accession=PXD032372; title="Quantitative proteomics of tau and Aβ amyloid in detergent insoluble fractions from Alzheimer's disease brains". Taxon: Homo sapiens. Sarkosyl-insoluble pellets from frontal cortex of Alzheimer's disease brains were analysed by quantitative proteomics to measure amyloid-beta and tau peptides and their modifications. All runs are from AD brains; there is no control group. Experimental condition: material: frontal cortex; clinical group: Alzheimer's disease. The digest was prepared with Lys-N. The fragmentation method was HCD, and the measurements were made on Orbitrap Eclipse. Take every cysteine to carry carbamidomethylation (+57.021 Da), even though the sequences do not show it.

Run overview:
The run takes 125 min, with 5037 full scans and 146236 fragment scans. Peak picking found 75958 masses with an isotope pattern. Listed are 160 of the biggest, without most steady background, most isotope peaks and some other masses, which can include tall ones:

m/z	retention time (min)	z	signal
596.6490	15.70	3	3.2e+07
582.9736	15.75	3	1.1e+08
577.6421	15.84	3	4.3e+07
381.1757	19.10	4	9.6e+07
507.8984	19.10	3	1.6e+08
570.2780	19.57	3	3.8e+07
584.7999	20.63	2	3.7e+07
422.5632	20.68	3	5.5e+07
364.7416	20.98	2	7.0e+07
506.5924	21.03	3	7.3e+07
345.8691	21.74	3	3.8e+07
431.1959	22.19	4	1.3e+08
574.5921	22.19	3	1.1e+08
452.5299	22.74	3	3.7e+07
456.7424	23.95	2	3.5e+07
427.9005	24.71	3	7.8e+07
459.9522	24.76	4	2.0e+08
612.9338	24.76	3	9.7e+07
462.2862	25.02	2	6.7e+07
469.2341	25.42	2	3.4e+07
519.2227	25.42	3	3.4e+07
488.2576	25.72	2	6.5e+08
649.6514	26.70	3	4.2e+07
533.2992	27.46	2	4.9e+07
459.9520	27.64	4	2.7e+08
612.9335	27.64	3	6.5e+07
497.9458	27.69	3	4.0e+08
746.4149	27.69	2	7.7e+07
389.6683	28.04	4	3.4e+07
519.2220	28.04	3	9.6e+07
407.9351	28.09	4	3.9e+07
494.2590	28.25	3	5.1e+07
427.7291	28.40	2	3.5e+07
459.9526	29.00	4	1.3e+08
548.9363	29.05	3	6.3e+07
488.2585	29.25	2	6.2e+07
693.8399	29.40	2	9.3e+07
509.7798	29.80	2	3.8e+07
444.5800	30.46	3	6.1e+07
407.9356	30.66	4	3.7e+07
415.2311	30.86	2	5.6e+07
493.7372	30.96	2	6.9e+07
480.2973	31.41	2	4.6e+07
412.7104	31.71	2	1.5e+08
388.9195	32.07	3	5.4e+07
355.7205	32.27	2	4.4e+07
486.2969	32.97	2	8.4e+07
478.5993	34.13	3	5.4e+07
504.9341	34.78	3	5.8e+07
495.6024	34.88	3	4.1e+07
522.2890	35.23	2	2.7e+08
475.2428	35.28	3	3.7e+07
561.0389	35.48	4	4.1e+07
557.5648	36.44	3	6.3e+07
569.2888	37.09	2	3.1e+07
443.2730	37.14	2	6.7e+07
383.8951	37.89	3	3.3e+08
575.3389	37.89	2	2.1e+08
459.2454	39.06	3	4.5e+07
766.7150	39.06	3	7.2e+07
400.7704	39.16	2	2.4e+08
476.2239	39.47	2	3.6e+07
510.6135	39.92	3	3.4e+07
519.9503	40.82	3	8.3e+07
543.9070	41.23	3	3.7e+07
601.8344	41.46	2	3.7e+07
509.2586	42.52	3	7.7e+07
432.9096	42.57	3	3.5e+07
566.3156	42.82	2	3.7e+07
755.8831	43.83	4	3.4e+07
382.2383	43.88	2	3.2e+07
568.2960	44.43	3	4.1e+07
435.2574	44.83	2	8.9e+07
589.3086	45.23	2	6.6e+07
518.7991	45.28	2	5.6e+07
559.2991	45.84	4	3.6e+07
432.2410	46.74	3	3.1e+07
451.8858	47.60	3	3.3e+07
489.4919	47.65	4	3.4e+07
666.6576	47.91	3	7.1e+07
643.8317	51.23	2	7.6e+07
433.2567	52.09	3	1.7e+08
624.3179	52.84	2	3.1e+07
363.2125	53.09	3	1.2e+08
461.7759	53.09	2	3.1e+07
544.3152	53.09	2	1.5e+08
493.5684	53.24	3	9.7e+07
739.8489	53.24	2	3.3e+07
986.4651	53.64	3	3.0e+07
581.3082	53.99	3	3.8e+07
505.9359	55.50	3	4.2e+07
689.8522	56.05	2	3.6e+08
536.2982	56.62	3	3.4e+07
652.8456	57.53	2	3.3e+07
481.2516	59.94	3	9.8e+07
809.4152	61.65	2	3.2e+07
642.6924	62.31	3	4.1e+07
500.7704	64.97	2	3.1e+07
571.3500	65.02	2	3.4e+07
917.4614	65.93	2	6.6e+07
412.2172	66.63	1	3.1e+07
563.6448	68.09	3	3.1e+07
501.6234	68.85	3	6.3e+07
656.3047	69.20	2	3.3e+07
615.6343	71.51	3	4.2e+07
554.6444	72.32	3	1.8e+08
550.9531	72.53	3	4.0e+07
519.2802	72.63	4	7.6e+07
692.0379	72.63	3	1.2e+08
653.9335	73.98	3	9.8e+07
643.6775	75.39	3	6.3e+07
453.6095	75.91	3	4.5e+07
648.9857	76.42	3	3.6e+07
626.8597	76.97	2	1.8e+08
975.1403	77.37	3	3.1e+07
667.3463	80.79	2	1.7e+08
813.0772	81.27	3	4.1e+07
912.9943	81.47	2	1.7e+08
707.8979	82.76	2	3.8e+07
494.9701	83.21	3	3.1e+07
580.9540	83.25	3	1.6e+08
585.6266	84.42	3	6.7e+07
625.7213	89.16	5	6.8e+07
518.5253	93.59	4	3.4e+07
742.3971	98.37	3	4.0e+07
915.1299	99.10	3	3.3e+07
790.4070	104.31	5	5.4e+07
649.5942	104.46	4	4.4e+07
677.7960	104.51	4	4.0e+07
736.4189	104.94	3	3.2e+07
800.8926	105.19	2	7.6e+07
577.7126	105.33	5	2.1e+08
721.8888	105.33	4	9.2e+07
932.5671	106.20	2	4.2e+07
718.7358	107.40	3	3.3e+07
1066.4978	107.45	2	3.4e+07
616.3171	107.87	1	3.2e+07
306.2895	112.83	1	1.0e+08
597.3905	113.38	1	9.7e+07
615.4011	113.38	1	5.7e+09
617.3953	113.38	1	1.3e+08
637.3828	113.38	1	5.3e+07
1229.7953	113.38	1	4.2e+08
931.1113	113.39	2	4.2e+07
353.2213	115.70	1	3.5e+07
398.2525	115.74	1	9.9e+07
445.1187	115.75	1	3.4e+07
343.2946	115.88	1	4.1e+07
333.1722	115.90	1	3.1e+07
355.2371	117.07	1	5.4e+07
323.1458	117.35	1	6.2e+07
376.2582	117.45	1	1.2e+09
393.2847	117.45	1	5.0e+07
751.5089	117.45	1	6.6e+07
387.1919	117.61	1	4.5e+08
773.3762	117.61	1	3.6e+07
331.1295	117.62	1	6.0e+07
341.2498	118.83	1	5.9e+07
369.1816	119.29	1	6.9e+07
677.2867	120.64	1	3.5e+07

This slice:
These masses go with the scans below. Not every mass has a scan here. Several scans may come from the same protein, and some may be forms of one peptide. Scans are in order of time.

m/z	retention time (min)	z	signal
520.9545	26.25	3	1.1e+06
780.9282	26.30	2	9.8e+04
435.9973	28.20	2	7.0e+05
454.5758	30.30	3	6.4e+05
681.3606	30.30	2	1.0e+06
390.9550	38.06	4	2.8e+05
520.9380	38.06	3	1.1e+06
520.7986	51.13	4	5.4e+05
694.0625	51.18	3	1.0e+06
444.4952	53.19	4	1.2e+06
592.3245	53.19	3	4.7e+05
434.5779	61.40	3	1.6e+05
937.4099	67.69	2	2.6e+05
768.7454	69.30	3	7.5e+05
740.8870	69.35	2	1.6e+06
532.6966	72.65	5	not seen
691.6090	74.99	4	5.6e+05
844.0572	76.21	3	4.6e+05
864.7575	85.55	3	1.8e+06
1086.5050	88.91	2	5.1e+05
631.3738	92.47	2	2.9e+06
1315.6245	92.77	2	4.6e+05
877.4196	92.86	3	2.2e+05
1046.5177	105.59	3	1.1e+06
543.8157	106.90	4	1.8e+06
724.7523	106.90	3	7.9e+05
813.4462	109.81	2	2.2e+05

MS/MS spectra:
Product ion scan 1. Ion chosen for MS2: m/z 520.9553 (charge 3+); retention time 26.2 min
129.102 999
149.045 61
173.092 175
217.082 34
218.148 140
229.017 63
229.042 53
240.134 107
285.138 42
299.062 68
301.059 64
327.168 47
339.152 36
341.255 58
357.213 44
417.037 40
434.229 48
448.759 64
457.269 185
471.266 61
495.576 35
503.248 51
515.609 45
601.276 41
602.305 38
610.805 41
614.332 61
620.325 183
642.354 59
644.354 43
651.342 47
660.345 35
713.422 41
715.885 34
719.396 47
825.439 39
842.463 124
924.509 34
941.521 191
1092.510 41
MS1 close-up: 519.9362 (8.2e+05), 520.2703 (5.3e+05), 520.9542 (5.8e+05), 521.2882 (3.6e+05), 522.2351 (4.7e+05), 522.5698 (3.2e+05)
Plausible peptides:
* KLVKEDEVVSSEKA: very high, 99%
Source protein: Reticulon-4 (RTN4, Q9NQC3)
Fragment matches: y2+ (218.148); b3+ (341.255); b6++ (357.213); y4+ (434.229); b8++ (471.266); y5-H2O+ (503.248); y11++ (610.805); y6+ (620.325); y12-H2O++ (651.342); y12++ (660.345); b6+ (713.422); y7+ (719.396); b7-NH3+ (825.439); b7+ (842.463); b8-NH3+ (924.509); b8+ (941.521); y10+ (1092.510)

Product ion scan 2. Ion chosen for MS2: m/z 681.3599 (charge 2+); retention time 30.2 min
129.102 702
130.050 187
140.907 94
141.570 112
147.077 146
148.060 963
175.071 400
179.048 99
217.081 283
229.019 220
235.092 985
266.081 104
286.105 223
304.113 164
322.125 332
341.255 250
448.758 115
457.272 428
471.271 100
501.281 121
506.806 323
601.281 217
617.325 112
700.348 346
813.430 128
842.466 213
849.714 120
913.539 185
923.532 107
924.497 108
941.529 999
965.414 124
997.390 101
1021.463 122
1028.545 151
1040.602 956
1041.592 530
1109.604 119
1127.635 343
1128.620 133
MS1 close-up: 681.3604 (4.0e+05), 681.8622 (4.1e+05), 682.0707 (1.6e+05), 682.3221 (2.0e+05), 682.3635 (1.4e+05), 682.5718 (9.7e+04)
Against scan 1, the neutral mass is about 199.14 Da lighter. Shared peaks include that scan's b3+, b7+, b8+ and b8++. Shifted by that mass: that scan's y4+ to 235.092 (y2+ here).
Plausible peptides:
* KLVKEDEVVSSE: very high, 99%
Source protein: Reticulon-4 (RTN4, Q9NQC3)
Fragment matches: y1-H2O+ (130.050); SS-CO internal (147.077); y1+ (148.060); SS internal (175.071); y2-H2O+ (217.081); y2+ (235.092); y3-H2O+ (304.113); y3+ (322.125); b3+ (341.255); b8++ (471.271); y11++ (617.325); b7+ (842.466); a8+ (913.539); b8-H2O+ (923.532); b8-NH3+ (924.497); b8+ (941.529); y9+ (1021.463); b9+ (1040.602); b10-H2O+ (1109.604); b10+ (1127.635)

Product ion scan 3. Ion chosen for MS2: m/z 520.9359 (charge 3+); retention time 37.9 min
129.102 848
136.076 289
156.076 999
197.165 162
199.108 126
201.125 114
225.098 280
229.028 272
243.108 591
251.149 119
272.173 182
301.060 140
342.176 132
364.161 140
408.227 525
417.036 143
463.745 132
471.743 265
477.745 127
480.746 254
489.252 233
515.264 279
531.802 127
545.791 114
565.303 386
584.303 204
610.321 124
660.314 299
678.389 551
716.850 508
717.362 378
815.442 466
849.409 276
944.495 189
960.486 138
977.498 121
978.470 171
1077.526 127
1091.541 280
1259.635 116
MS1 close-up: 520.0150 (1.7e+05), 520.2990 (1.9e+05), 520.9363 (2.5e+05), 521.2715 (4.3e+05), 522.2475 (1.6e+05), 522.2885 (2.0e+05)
Plausible peptides:
* KLAREYTDLEVSH: very high, 99%
Source protein: Reticulon-4 (RTN4, Q9NQC3)
Fragment matches: immonium Y (136.076); y1+ (156.076); y2-H2O+ (225.098); y2+ (243.108); y3+ (342.176); b8-NH3++ (480.746); b8++ (489.252); prec-NH3+++ (515.264); b9++ (545.791); y5+ (584.303); b10++ (610.321); y11++ (660.314); y12++ (716.850); b8-NH3+ (960.486); b8+ (977.498)

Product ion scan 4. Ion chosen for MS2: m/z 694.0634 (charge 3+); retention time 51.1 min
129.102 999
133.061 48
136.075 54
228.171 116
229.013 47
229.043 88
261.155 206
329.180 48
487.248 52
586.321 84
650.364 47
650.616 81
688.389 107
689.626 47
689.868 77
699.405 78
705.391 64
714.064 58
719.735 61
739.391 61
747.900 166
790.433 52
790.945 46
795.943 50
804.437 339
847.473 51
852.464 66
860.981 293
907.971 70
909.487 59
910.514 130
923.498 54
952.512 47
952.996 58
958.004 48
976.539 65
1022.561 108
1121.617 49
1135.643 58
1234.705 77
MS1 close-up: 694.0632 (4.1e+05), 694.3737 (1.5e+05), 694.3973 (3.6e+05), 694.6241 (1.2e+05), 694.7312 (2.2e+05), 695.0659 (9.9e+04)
Plausible peptides:
* KAESAVIVANPREEIIVKN: very high, 99%
Source protein: Reticulon-4 (RTN4, Q9NQC3)
Fragment matches: y1+ (133.061); VK internal (228.171); y2+ (261.155); b3+ (329.180); b5+ (487.248); b6+ (586.321); prec-NH3+++ (688.389); b7+ (699.405); b14-NH3++ (739.391); b14++ (747.900); b15++ (804.437); b16-NH3++ (852.464); b16++ (860.981); b17++ (910.514); y18++ (976.539)

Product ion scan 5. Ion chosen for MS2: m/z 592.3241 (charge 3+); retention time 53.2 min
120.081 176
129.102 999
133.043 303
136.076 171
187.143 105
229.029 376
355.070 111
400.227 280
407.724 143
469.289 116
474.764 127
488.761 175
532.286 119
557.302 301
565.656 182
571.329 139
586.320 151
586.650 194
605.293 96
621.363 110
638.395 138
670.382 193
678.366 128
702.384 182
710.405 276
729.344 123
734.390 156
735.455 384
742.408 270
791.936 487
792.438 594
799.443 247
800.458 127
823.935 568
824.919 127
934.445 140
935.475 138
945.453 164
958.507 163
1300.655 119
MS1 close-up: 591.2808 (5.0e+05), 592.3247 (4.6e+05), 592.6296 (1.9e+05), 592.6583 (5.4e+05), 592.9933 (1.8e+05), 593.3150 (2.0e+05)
Plausible peptides:
* KYQDRLATPGLM[+15.9949]IRP: high, 90%
Source protein: Sodium/potassium-transporting ATPase subunit beta-2 (ATP1B2, P14415)
Fragment matches: immonium Y (136.076); y7++ (400.227); b8++ (488.761); y4+ (532.286); prec-H2O+++ (586.320); prec-NH3+++ (586.650); y6-CH4SO+ (638.395); y12++ (678.366); y6+ (702.384); y13-CH4SO++ (710.405); y13++ (742.408); y14-CH4SO++ (791.936); y14-CH4SO++ isotope (792.438); y7+ (799.443); y14++ (823.935); b8-H2O+ (958.507)

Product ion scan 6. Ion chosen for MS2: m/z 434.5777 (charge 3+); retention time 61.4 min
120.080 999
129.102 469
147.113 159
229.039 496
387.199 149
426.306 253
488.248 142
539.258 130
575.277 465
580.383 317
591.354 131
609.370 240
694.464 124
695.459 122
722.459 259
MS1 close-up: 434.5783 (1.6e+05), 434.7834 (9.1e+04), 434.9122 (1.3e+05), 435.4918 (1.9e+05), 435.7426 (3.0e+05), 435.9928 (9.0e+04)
Plausible peptides:
* KLALPGFSTPRD: high, 90%
Source protein: Arf-GAP with SH3 domain, ANK repeat and PH domain-containing protein 1 (ASAP1, Q9ULH1)
Fragment matches: immonium F (120.080); y3+ (387.199); b4+ (426.306); y4+ (488.248); y5+ (575.277); b6+ (580.383)

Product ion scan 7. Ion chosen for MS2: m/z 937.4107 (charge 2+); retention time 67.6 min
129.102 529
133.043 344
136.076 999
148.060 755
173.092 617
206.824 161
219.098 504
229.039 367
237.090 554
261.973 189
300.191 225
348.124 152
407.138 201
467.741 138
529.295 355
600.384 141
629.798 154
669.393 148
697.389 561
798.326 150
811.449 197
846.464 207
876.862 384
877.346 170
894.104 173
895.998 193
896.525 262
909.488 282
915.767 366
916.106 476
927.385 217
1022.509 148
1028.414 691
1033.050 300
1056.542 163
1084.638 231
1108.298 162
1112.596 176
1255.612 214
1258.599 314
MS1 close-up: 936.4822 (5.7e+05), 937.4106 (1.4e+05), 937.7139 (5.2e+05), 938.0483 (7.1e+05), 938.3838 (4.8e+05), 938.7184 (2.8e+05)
Plausible peptides:
* KLSAEPAPDFSDYSEM[+15.9949]A: high, 90%
Source protein: Reticulon-4 (RTN4, Q9NQC3)
Fragment matches: immonium Y (136.076); y2-CH4SO+ (173.092); y2+ (237.090); y3-H2O+ (348.124); b5+ (529.295); b12++ (629.798); a7+ (669.393); b7+ (697.389); b10+ (1056.542); b12+ (1258.599)

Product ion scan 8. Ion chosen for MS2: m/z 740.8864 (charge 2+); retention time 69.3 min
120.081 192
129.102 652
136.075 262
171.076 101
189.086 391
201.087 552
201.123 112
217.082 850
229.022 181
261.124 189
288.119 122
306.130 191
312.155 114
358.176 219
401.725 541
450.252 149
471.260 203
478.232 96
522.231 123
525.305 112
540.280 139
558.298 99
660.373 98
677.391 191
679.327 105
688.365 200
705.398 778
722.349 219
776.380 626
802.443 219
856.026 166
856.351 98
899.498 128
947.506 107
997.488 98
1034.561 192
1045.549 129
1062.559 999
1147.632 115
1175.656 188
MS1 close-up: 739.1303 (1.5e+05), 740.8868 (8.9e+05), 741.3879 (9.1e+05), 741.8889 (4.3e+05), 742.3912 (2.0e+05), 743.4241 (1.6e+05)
Plausible peptides:
* KVTVNYPPYISEA: high, 90%
Source protein: Neurotrimin (NTM, Q9P121)
Fragment matches: immonium Y (136.075); SE-CO internal (189.086); y2-H2O+ (201.087); VT internal (201.123); SE internal (217.082); YP internal (261.124); y3-H2O+ (288.119); y3+ (306.130); YPP internal (358.176); b7++ (401.725); b8++ (450.252); PPYI internal (471.260); TVNY internal (478.232); b5-NH3+ (525.305); y6+ (679.327); b6-NH3+ (688.365); b6+ (705.398); y7+ (776.380); b7+ (802.443); b8+ (899.498); a9+ (1034.561); b9+ (1062.559); b10+ (1175.656)

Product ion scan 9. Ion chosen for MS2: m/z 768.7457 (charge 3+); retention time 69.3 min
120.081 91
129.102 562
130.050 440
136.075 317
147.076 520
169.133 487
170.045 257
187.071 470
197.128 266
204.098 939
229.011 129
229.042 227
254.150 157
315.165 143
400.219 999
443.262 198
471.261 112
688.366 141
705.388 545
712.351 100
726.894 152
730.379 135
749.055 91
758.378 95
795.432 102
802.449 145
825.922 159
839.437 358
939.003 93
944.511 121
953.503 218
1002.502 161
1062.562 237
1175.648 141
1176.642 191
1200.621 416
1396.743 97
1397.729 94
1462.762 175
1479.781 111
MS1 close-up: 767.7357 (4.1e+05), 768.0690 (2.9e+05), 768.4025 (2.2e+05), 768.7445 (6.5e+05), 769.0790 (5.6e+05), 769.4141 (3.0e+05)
Relative to scan 8, this peptide measures about 823.46 Da heavier. Shared peaks include scan 8's b6+, b7+, b9+ and b10+.
Plausible peptides:
* KVTVNYPPYISEAKGTGVPVGQ: high, 90%
Source protein: Neurotrimin (NTM, Q9P121)
Fragment matches: y1-NH3+ (130.050); immonium Y (136.075); y1+ (147.076); VP-CO internal (169.133); y2-NH3+ (187.071); VP internal (197.128); y2+ (204.098); GVP internal (254.150); TVN internal (315.165); y4+ (400.219); PPYI internal (471.261); b6-NH3+ (688.366); b6+ (705.388); b7+ (802.449); b9+ (1062.562); b10+ (1175.648); b10+ isotope (1176.642); b13+ (1462.762)

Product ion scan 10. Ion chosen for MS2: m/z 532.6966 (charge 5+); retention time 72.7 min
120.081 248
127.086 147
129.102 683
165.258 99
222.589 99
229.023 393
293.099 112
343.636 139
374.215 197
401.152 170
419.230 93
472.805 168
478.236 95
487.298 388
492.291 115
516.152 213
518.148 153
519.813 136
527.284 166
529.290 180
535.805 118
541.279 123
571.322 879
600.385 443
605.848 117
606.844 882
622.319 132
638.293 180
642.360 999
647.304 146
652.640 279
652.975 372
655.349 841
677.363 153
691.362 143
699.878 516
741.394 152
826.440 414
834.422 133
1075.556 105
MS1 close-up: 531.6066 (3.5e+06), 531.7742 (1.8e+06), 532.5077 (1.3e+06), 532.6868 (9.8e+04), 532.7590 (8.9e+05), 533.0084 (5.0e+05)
Plausible peptides: not identified

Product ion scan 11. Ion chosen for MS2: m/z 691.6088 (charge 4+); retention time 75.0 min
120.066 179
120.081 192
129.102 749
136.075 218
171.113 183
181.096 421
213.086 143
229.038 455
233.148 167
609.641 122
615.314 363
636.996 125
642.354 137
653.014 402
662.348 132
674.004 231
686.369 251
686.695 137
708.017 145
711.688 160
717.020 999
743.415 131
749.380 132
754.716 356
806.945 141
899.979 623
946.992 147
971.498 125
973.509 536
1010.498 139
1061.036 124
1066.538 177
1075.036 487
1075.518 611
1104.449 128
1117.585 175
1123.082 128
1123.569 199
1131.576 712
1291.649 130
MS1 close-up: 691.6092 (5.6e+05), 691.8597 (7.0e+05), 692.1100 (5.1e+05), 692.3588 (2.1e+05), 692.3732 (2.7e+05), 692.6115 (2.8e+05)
Plausible peptides:
* KDEEEKLVSNNILHNQQELPTALT: high, 90%
Source protein: Reticulon-4 (RTN4, Q9NQC3)
Fragment matches: y1+ (120.066); y2+ (233.148); b17+++ (674.004); b18+++ (717.020); b19+++ (754.716); b8+ (971.498); b17++ (1010.498); b18++ (1075.036); y20-NH3++ (1123.082); b19++ (1131.576)

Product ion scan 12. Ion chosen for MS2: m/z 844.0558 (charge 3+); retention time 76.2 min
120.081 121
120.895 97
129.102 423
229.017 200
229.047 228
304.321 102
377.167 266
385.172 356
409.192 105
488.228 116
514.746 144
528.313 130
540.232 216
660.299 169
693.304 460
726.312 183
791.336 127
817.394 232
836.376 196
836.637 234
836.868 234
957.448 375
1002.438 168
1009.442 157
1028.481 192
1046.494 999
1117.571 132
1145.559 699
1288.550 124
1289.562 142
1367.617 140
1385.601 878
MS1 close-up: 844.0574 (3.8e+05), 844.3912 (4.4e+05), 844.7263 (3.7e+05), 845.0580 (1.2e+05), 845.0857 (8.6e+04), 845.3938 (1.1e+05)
Plausible peptides:
* KGTLQCEASAVPSAEFQWYKDD: high, 90%
Source protein: Neurotrimin (NTM, Q9P121)
Fragment matches: immonium F (120.081); y3+ (377.167); PSAE internal (385.172); b7++ (409.192); b9++ (488.228); b10-H2O++ (514.746); b5+ (528.313); y4+ (540.232); PSAEFQ internal (660.299); y11++ (693.304); y5+ (726.312); b7+ (817.394); b9-H2O+ (957.448); b10-H2O+ (1028.481); b10+ (1046.494); a11+ (1117.571); b11+ (1145.559); y10+ (1288.550); y10+ isotope (1289.562); y11+ (1385.601)

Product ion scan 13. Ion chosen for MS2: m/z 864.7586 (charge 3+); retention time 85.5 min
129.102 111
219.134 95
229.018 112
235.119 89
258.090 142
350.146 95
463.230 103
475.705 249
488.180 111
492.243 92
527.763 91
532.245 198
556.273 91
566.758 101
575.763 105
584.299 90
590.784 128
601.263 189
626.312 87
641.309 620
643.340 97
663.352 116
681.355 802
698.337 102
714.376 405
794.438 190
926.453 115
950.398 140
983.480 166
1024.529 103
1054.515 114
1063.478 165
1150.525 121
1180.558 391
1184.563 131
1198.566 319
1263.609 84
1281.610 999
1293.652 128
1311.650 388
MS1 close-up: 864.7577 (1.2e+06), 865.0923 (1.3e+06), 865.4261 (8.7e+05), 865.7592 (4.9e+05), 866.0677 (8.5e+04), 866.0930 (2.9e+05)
Plausible peptides:
* KSEIANAPDGAGSLPCTELPHDLSL: very high, 99%
Source protein: Reticulon-4 (RTN4, Q9NQC3)
Fragment matches: y2+ (219.134); PH internal (235.119); PC internal (258.090); PHD internal (350.146); LPHD internal (463.230); PCTE internal (488.180); b10++ (492.243); b11++ (527.763); b12++ (556.273); y5+ (584.299); b13-H2O++ (590.784); PCTEL internal (601.263); b6-NH3+ (626.312); y11++ (641.309); b6+ (643.340); y6+ (681.355); b7+ (714.376); y7+ (794.438); b9+ (926.453); b10+ (983.480); y9+ (1024.529); b11+ (1054.515); b13-H2O+ (1180.558); y10+ (1184.563); b13+ (1198.566); y11-H2O+ (1263.609); y11+ (1281.610); b14-H2O+ (1293.652); b14+ (1311.650)

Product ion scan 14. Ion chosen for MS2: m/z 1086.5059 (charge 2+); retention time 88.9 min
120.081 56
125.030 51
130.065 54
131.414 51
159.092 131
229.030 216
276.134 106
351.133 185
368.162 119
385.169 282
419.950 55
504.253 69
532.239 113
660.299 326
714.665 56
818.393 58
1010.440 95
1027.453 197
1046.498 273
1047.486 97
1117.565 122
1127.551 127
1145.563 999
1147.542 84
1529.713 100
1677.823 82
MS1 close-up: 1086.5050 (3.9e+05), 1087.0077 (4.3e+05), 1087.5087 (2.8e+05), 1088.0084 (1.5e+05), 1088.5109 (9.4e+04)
Against scan 12, this peptide measures about 358.15 Da lighter. Shared peaks include that scan's b10+ and b11+. Moved by the same mass: scan 12's y5+ to 368.162 (y2+ here), y11+ to 1027.453 (y8+ here).
Plausible peptides:
* KGTLQCEASAVPSAEFQWY: low, 60%
* another sequence or form: low, 40%
Source protein: Neurotrimin (NTM, Q9P121), if the peptide is right
Fragment matches: immonium F (120.081); immonium W (159.092); FQ internal (276.134); y2+ (368.162); PSAEF internal (532.239); PSAEFQ internal (660.299); y8-NH3+ (1010.440); y8+ (1027.453); b10+ (1046.498); a11+ (1117.565); b11-H2O+ (1127.551); b11+ (1145.563); b15+ (1529.713)

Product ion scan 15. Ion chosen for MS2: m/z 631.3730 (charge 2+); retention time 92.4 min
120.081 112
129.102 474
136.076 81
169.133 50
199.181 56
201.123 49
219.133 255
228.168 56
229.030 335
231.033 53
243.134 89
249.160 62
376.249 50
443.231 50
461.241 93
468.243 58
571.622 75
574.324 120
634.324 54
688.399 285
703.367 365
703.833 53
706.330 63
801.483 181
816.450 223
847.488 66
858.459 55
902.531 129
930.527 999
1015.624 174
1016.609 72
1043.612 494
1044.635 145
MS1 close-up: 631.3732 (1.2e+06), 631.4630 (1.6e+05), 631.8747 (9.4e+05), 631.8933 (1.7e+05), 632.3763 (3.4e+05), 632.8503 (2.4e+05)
Plausible peptides:
* KVPVTYLELLS: very high, 99%
Source protein: Endophilin-B2 (SH3GLB2, Q9NR46)
Fragment matches: immonium Y (136.076); y2-H2O+ (201.123); y2+ (219.133); b2+ (228.168); LE internal (243.134); PVTY internal (461.241); PVTYL internal (574.324); b6+ (688.399); PVTYLE internal (703.367); b7+ (801.483); a8+ (902.531); b8+ (930.527); b9+ (1043.612)

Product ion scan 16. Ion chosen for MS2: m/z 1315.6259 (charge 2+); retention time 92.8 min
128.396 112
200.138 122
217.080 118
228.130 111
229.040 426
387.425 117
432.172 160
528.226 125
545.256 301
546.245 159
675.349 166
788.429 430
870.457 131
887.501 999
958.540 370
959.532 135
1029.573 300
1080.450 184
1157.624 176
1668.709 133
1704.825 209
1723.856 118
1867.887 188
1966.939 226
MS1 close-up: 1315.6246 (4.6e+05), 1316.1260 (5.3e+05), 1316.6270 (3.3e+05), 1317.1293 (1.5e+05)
Plausible peptides:
* KTSNPFLVAAQDSETDYVTTDNLT: high, 90%
Source protein: Reticulon-4 (RTN4, Q9NQC3)
Fragment matches: TTDN internal (432.172); y5-H2O+ (545.256); y5-NH3+ (546.245); b6+ (675.349); b7+ (788.429); b8+ (887.501); b9+ (958.540); b10+ (1029.573); b11+ (1157.624); b16+ (1704.825); b17+ (1867.887); b18+ (1966.939)

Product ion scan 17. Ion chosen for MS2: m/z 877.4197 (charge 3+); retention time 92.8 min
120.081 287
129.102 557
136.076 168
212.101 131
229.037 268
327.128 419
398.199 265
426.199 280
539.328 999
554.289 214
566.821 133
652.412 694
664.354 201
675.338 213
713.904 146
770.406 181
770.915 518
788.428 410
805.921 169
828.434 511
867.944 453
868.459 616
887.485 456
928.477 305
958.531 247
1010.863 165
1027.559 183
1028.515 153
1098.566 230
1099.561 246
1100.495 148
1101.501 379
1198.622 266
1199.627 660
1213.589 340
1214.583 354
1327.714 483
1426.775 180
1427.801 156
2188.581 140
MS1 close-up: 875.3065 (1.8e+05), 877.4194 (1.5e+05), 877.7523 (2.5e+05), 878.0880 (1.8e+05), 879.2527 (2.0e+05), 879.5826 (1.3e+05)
Same neutral mass as scan 16, in a different charge state and at about the same time. Shared peaks include scan 16's b6+, b7+, b8+ and b9+.
Plausible peptides:
* KTSNPFLVAAQDSETDYVTTDNLT: low, 60%
* another sequence or form: low, 40%
Source protein: Reticulon-4 (RTN4, Q9NQC3), if the peptide is right
Fragment matches: immonium F (120.081); immonium Y (136.076); b6+ (675.338); b7-H2O+ (770.406); b7+ (788.428); b8+ (887.485); b9+ (958.531)

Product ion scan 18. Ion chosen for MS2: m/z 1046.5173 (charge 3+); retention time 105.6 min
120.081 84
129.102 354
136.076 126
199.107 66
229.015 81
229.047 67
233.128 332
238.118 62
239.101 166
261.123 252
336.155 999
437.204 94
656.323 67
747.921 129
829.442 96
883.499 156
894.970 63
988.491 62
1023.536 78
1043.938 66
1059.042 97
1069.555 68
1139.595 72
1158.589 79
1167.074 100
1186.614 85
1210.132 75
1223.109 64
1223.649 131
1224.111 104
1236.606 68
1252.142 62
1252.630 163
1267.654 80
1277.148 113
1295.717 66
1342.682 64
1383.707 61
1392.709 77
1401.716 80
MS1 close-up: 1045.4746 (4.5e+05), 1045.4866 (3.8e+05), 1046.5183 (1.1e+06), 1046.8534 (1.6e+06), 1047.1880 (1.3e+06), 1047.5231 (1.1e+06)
Plausible peptides:
* KVPSRVTN[+0.9840]GELLAQYMADAASELGPTTPYG: high, 85%
* another sequence or form: very low, 15%
Source protein: Endophilin-B2 (SH3GLB2, Q9NR46)
Fragment matches: immonium Y (136.076); PT internal (199.107); PY-CO internal (233.128); y2+ (239.101); PY internal (261.123); y3+ (336.155); y4+ (437.204); b14++ (747.921); b15++ (829.442); b8+ (883.499); b16++ (894.970); b19++ (1023.536); b20++ (1059.042); b10+ (1069.555); b22++ (1167.074); b24++ (1252.142); b12+ (1295.717); b26-NH3++ (1342.682); b27-H2O++ (1392.709); b27++ (1401.716)

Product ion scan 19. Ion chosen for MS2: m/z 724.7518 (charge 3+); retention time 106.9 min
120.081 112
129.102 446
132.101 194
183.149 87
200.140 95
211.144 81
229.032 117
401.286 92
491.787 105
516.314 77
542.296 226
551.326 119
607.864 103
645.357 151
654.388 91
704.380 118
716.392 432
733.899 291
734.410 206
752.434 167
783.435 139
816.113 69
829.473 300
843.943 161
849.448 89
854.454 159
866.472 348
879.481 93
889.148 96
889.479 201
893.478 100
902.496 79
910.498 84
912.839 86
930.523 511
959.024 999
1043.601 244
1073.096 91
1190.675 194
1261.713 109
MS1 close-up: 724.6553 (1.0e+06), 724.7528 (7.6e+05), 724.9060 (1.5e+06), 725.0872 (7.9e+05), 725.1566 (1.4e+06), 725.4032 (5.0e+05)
Plausible peptides:
* KANINIEKAFLTLAEDILR: very high, 99%
Source protein: Ras-related protein Rab-10 (RAB10, P61026)
Fragment matches: immonium F (120.081); b2+ (200.140); y3+ (401.286); b9++ (491.787); y4+ (516.314); y5+ (645.357); b6+ (654.388); y6+ (716.392); b7+ (783.435); y7+ (829.473); y8+ (930.523); y9+ (1043.601); y10+ (1190.675); y11+ (1261.713)

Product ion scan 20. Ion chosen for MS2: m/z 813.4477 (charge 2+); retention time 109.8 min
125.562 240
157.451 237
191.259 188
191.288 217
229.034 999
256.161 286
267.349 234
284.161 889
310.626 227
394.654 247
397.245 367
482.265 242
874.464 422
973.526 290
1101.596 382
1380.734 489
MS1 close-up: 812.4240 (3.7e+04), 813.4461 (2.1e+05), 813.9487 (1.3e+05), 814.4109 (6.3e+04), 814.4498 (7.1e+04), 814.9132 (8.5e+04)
Plausible peptides:
* [+42.0106]-AAVLQQVLERTELN: high, 90%
Source protein: Nucleoprotein TPR (TPR, P12270)
Fragment matches: a3+ (256.161); b3+ (284.161); b4+ (397.245); y7+ (874.464); y8+ (973.526); y9+ (1101.596); b12+ (1380.734)

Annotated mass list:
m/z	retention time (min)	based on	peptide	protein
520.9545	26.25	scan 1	KLVKEDEVVSSEKA	RTN4
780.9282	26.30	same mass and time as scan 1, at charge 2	KLVKEDEVVSSEKA	RTN4
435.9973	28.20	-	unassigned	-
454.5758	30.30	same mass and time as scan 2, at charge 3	KLVKEDEVVSSE	RTN4
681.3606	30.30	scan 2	KLVKEDEVVSSE	RTN4
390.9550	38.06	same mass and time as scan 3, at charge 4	KLAREYTDLEVSH	RTN4
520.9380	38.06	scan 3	KLAREYTDLEVSH	RTN4
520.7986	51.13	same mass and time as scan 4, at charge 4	KAESAVIVANPREEIIVKN	RTN4
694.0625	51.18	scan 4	KAESAVIVANPREEIIVKN	RTN4
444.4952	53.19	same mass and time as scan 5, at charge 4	KYQDRLATPGLM[+15.9949]IRP	ATP1B2
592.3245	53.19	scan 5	KYQDRLATPGLM[+15.9949]IRP	ATP1B2
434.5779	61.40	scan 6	KLALPGFSTPRD	ASAP1
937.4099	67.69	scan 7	KLSAEPAPDFSDYSEM[+15.9949]A	RTN4
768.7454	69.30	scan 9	KVTVNYPPYISEAKGTGVPVGQ	NTM
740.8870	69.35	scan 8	KVTVNYPPYISEA	NTM
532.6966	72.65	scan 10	unassigned	-
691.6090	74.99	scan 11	KDEEEKLVSNNILHNQQELPTALT	RTN4
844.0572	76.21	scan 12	KGTLQCEASAVPSAEFQWYKDD	NTM
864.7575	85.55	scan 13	KSEIANAPDGAGSLPCTELPHDLSL	RTN4
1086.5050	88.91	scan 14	KGTLQCEASAVPSAEFQWY (uncertain)	NTM, if the peptide is right
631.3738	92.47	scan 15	KVPVTYLELLS	SH3GLB2
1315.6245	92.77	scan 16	KTSNPFLVAAQDSETDYVTTDNLT	RTN4
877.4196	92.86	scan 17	KTSNPFLVAAQDSETDYVTTDNLT (uncertain)	RTN4, if the peptide is right
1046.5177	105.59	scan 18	KVPSRVTN[+0.9840]GELLAQYMADAASELGPTTPYG	SH3GLB2
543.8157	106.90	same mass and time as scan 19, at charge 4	KANINIEKAFLTLAEDILR	RAB10
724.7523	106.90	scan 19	KANINIEKAFLTLAEDILR	RAB10
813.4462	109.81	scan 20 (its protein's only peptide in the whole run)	[+42.0106]-AAVLQQVLERTELN	TPR (rests on one peptide)

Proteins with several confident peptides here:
- Scans 1, 2, 3, 4, 7, 11, 13 and 16: 8 peptides of Reticulon-4 (RTN4, Q9NQC3). These scans cover residues 309-365, 513-536, 706-722 and 884-921 of its 1192 residues. Scan 17 may belong here too.
- Scans 8, 9 and 12: 3 peptides of Neurotrimin (NTM, Q9P121). These scans cover residues 216-259 of its 344 residues. Scan 14 may belong here too.
- Scans 15 and 18: 2 peptides of Endophilin-B2 (SH3GLB2, Q9NR46). These scans cover residues 83-112 and 385-395 of its 395 residues.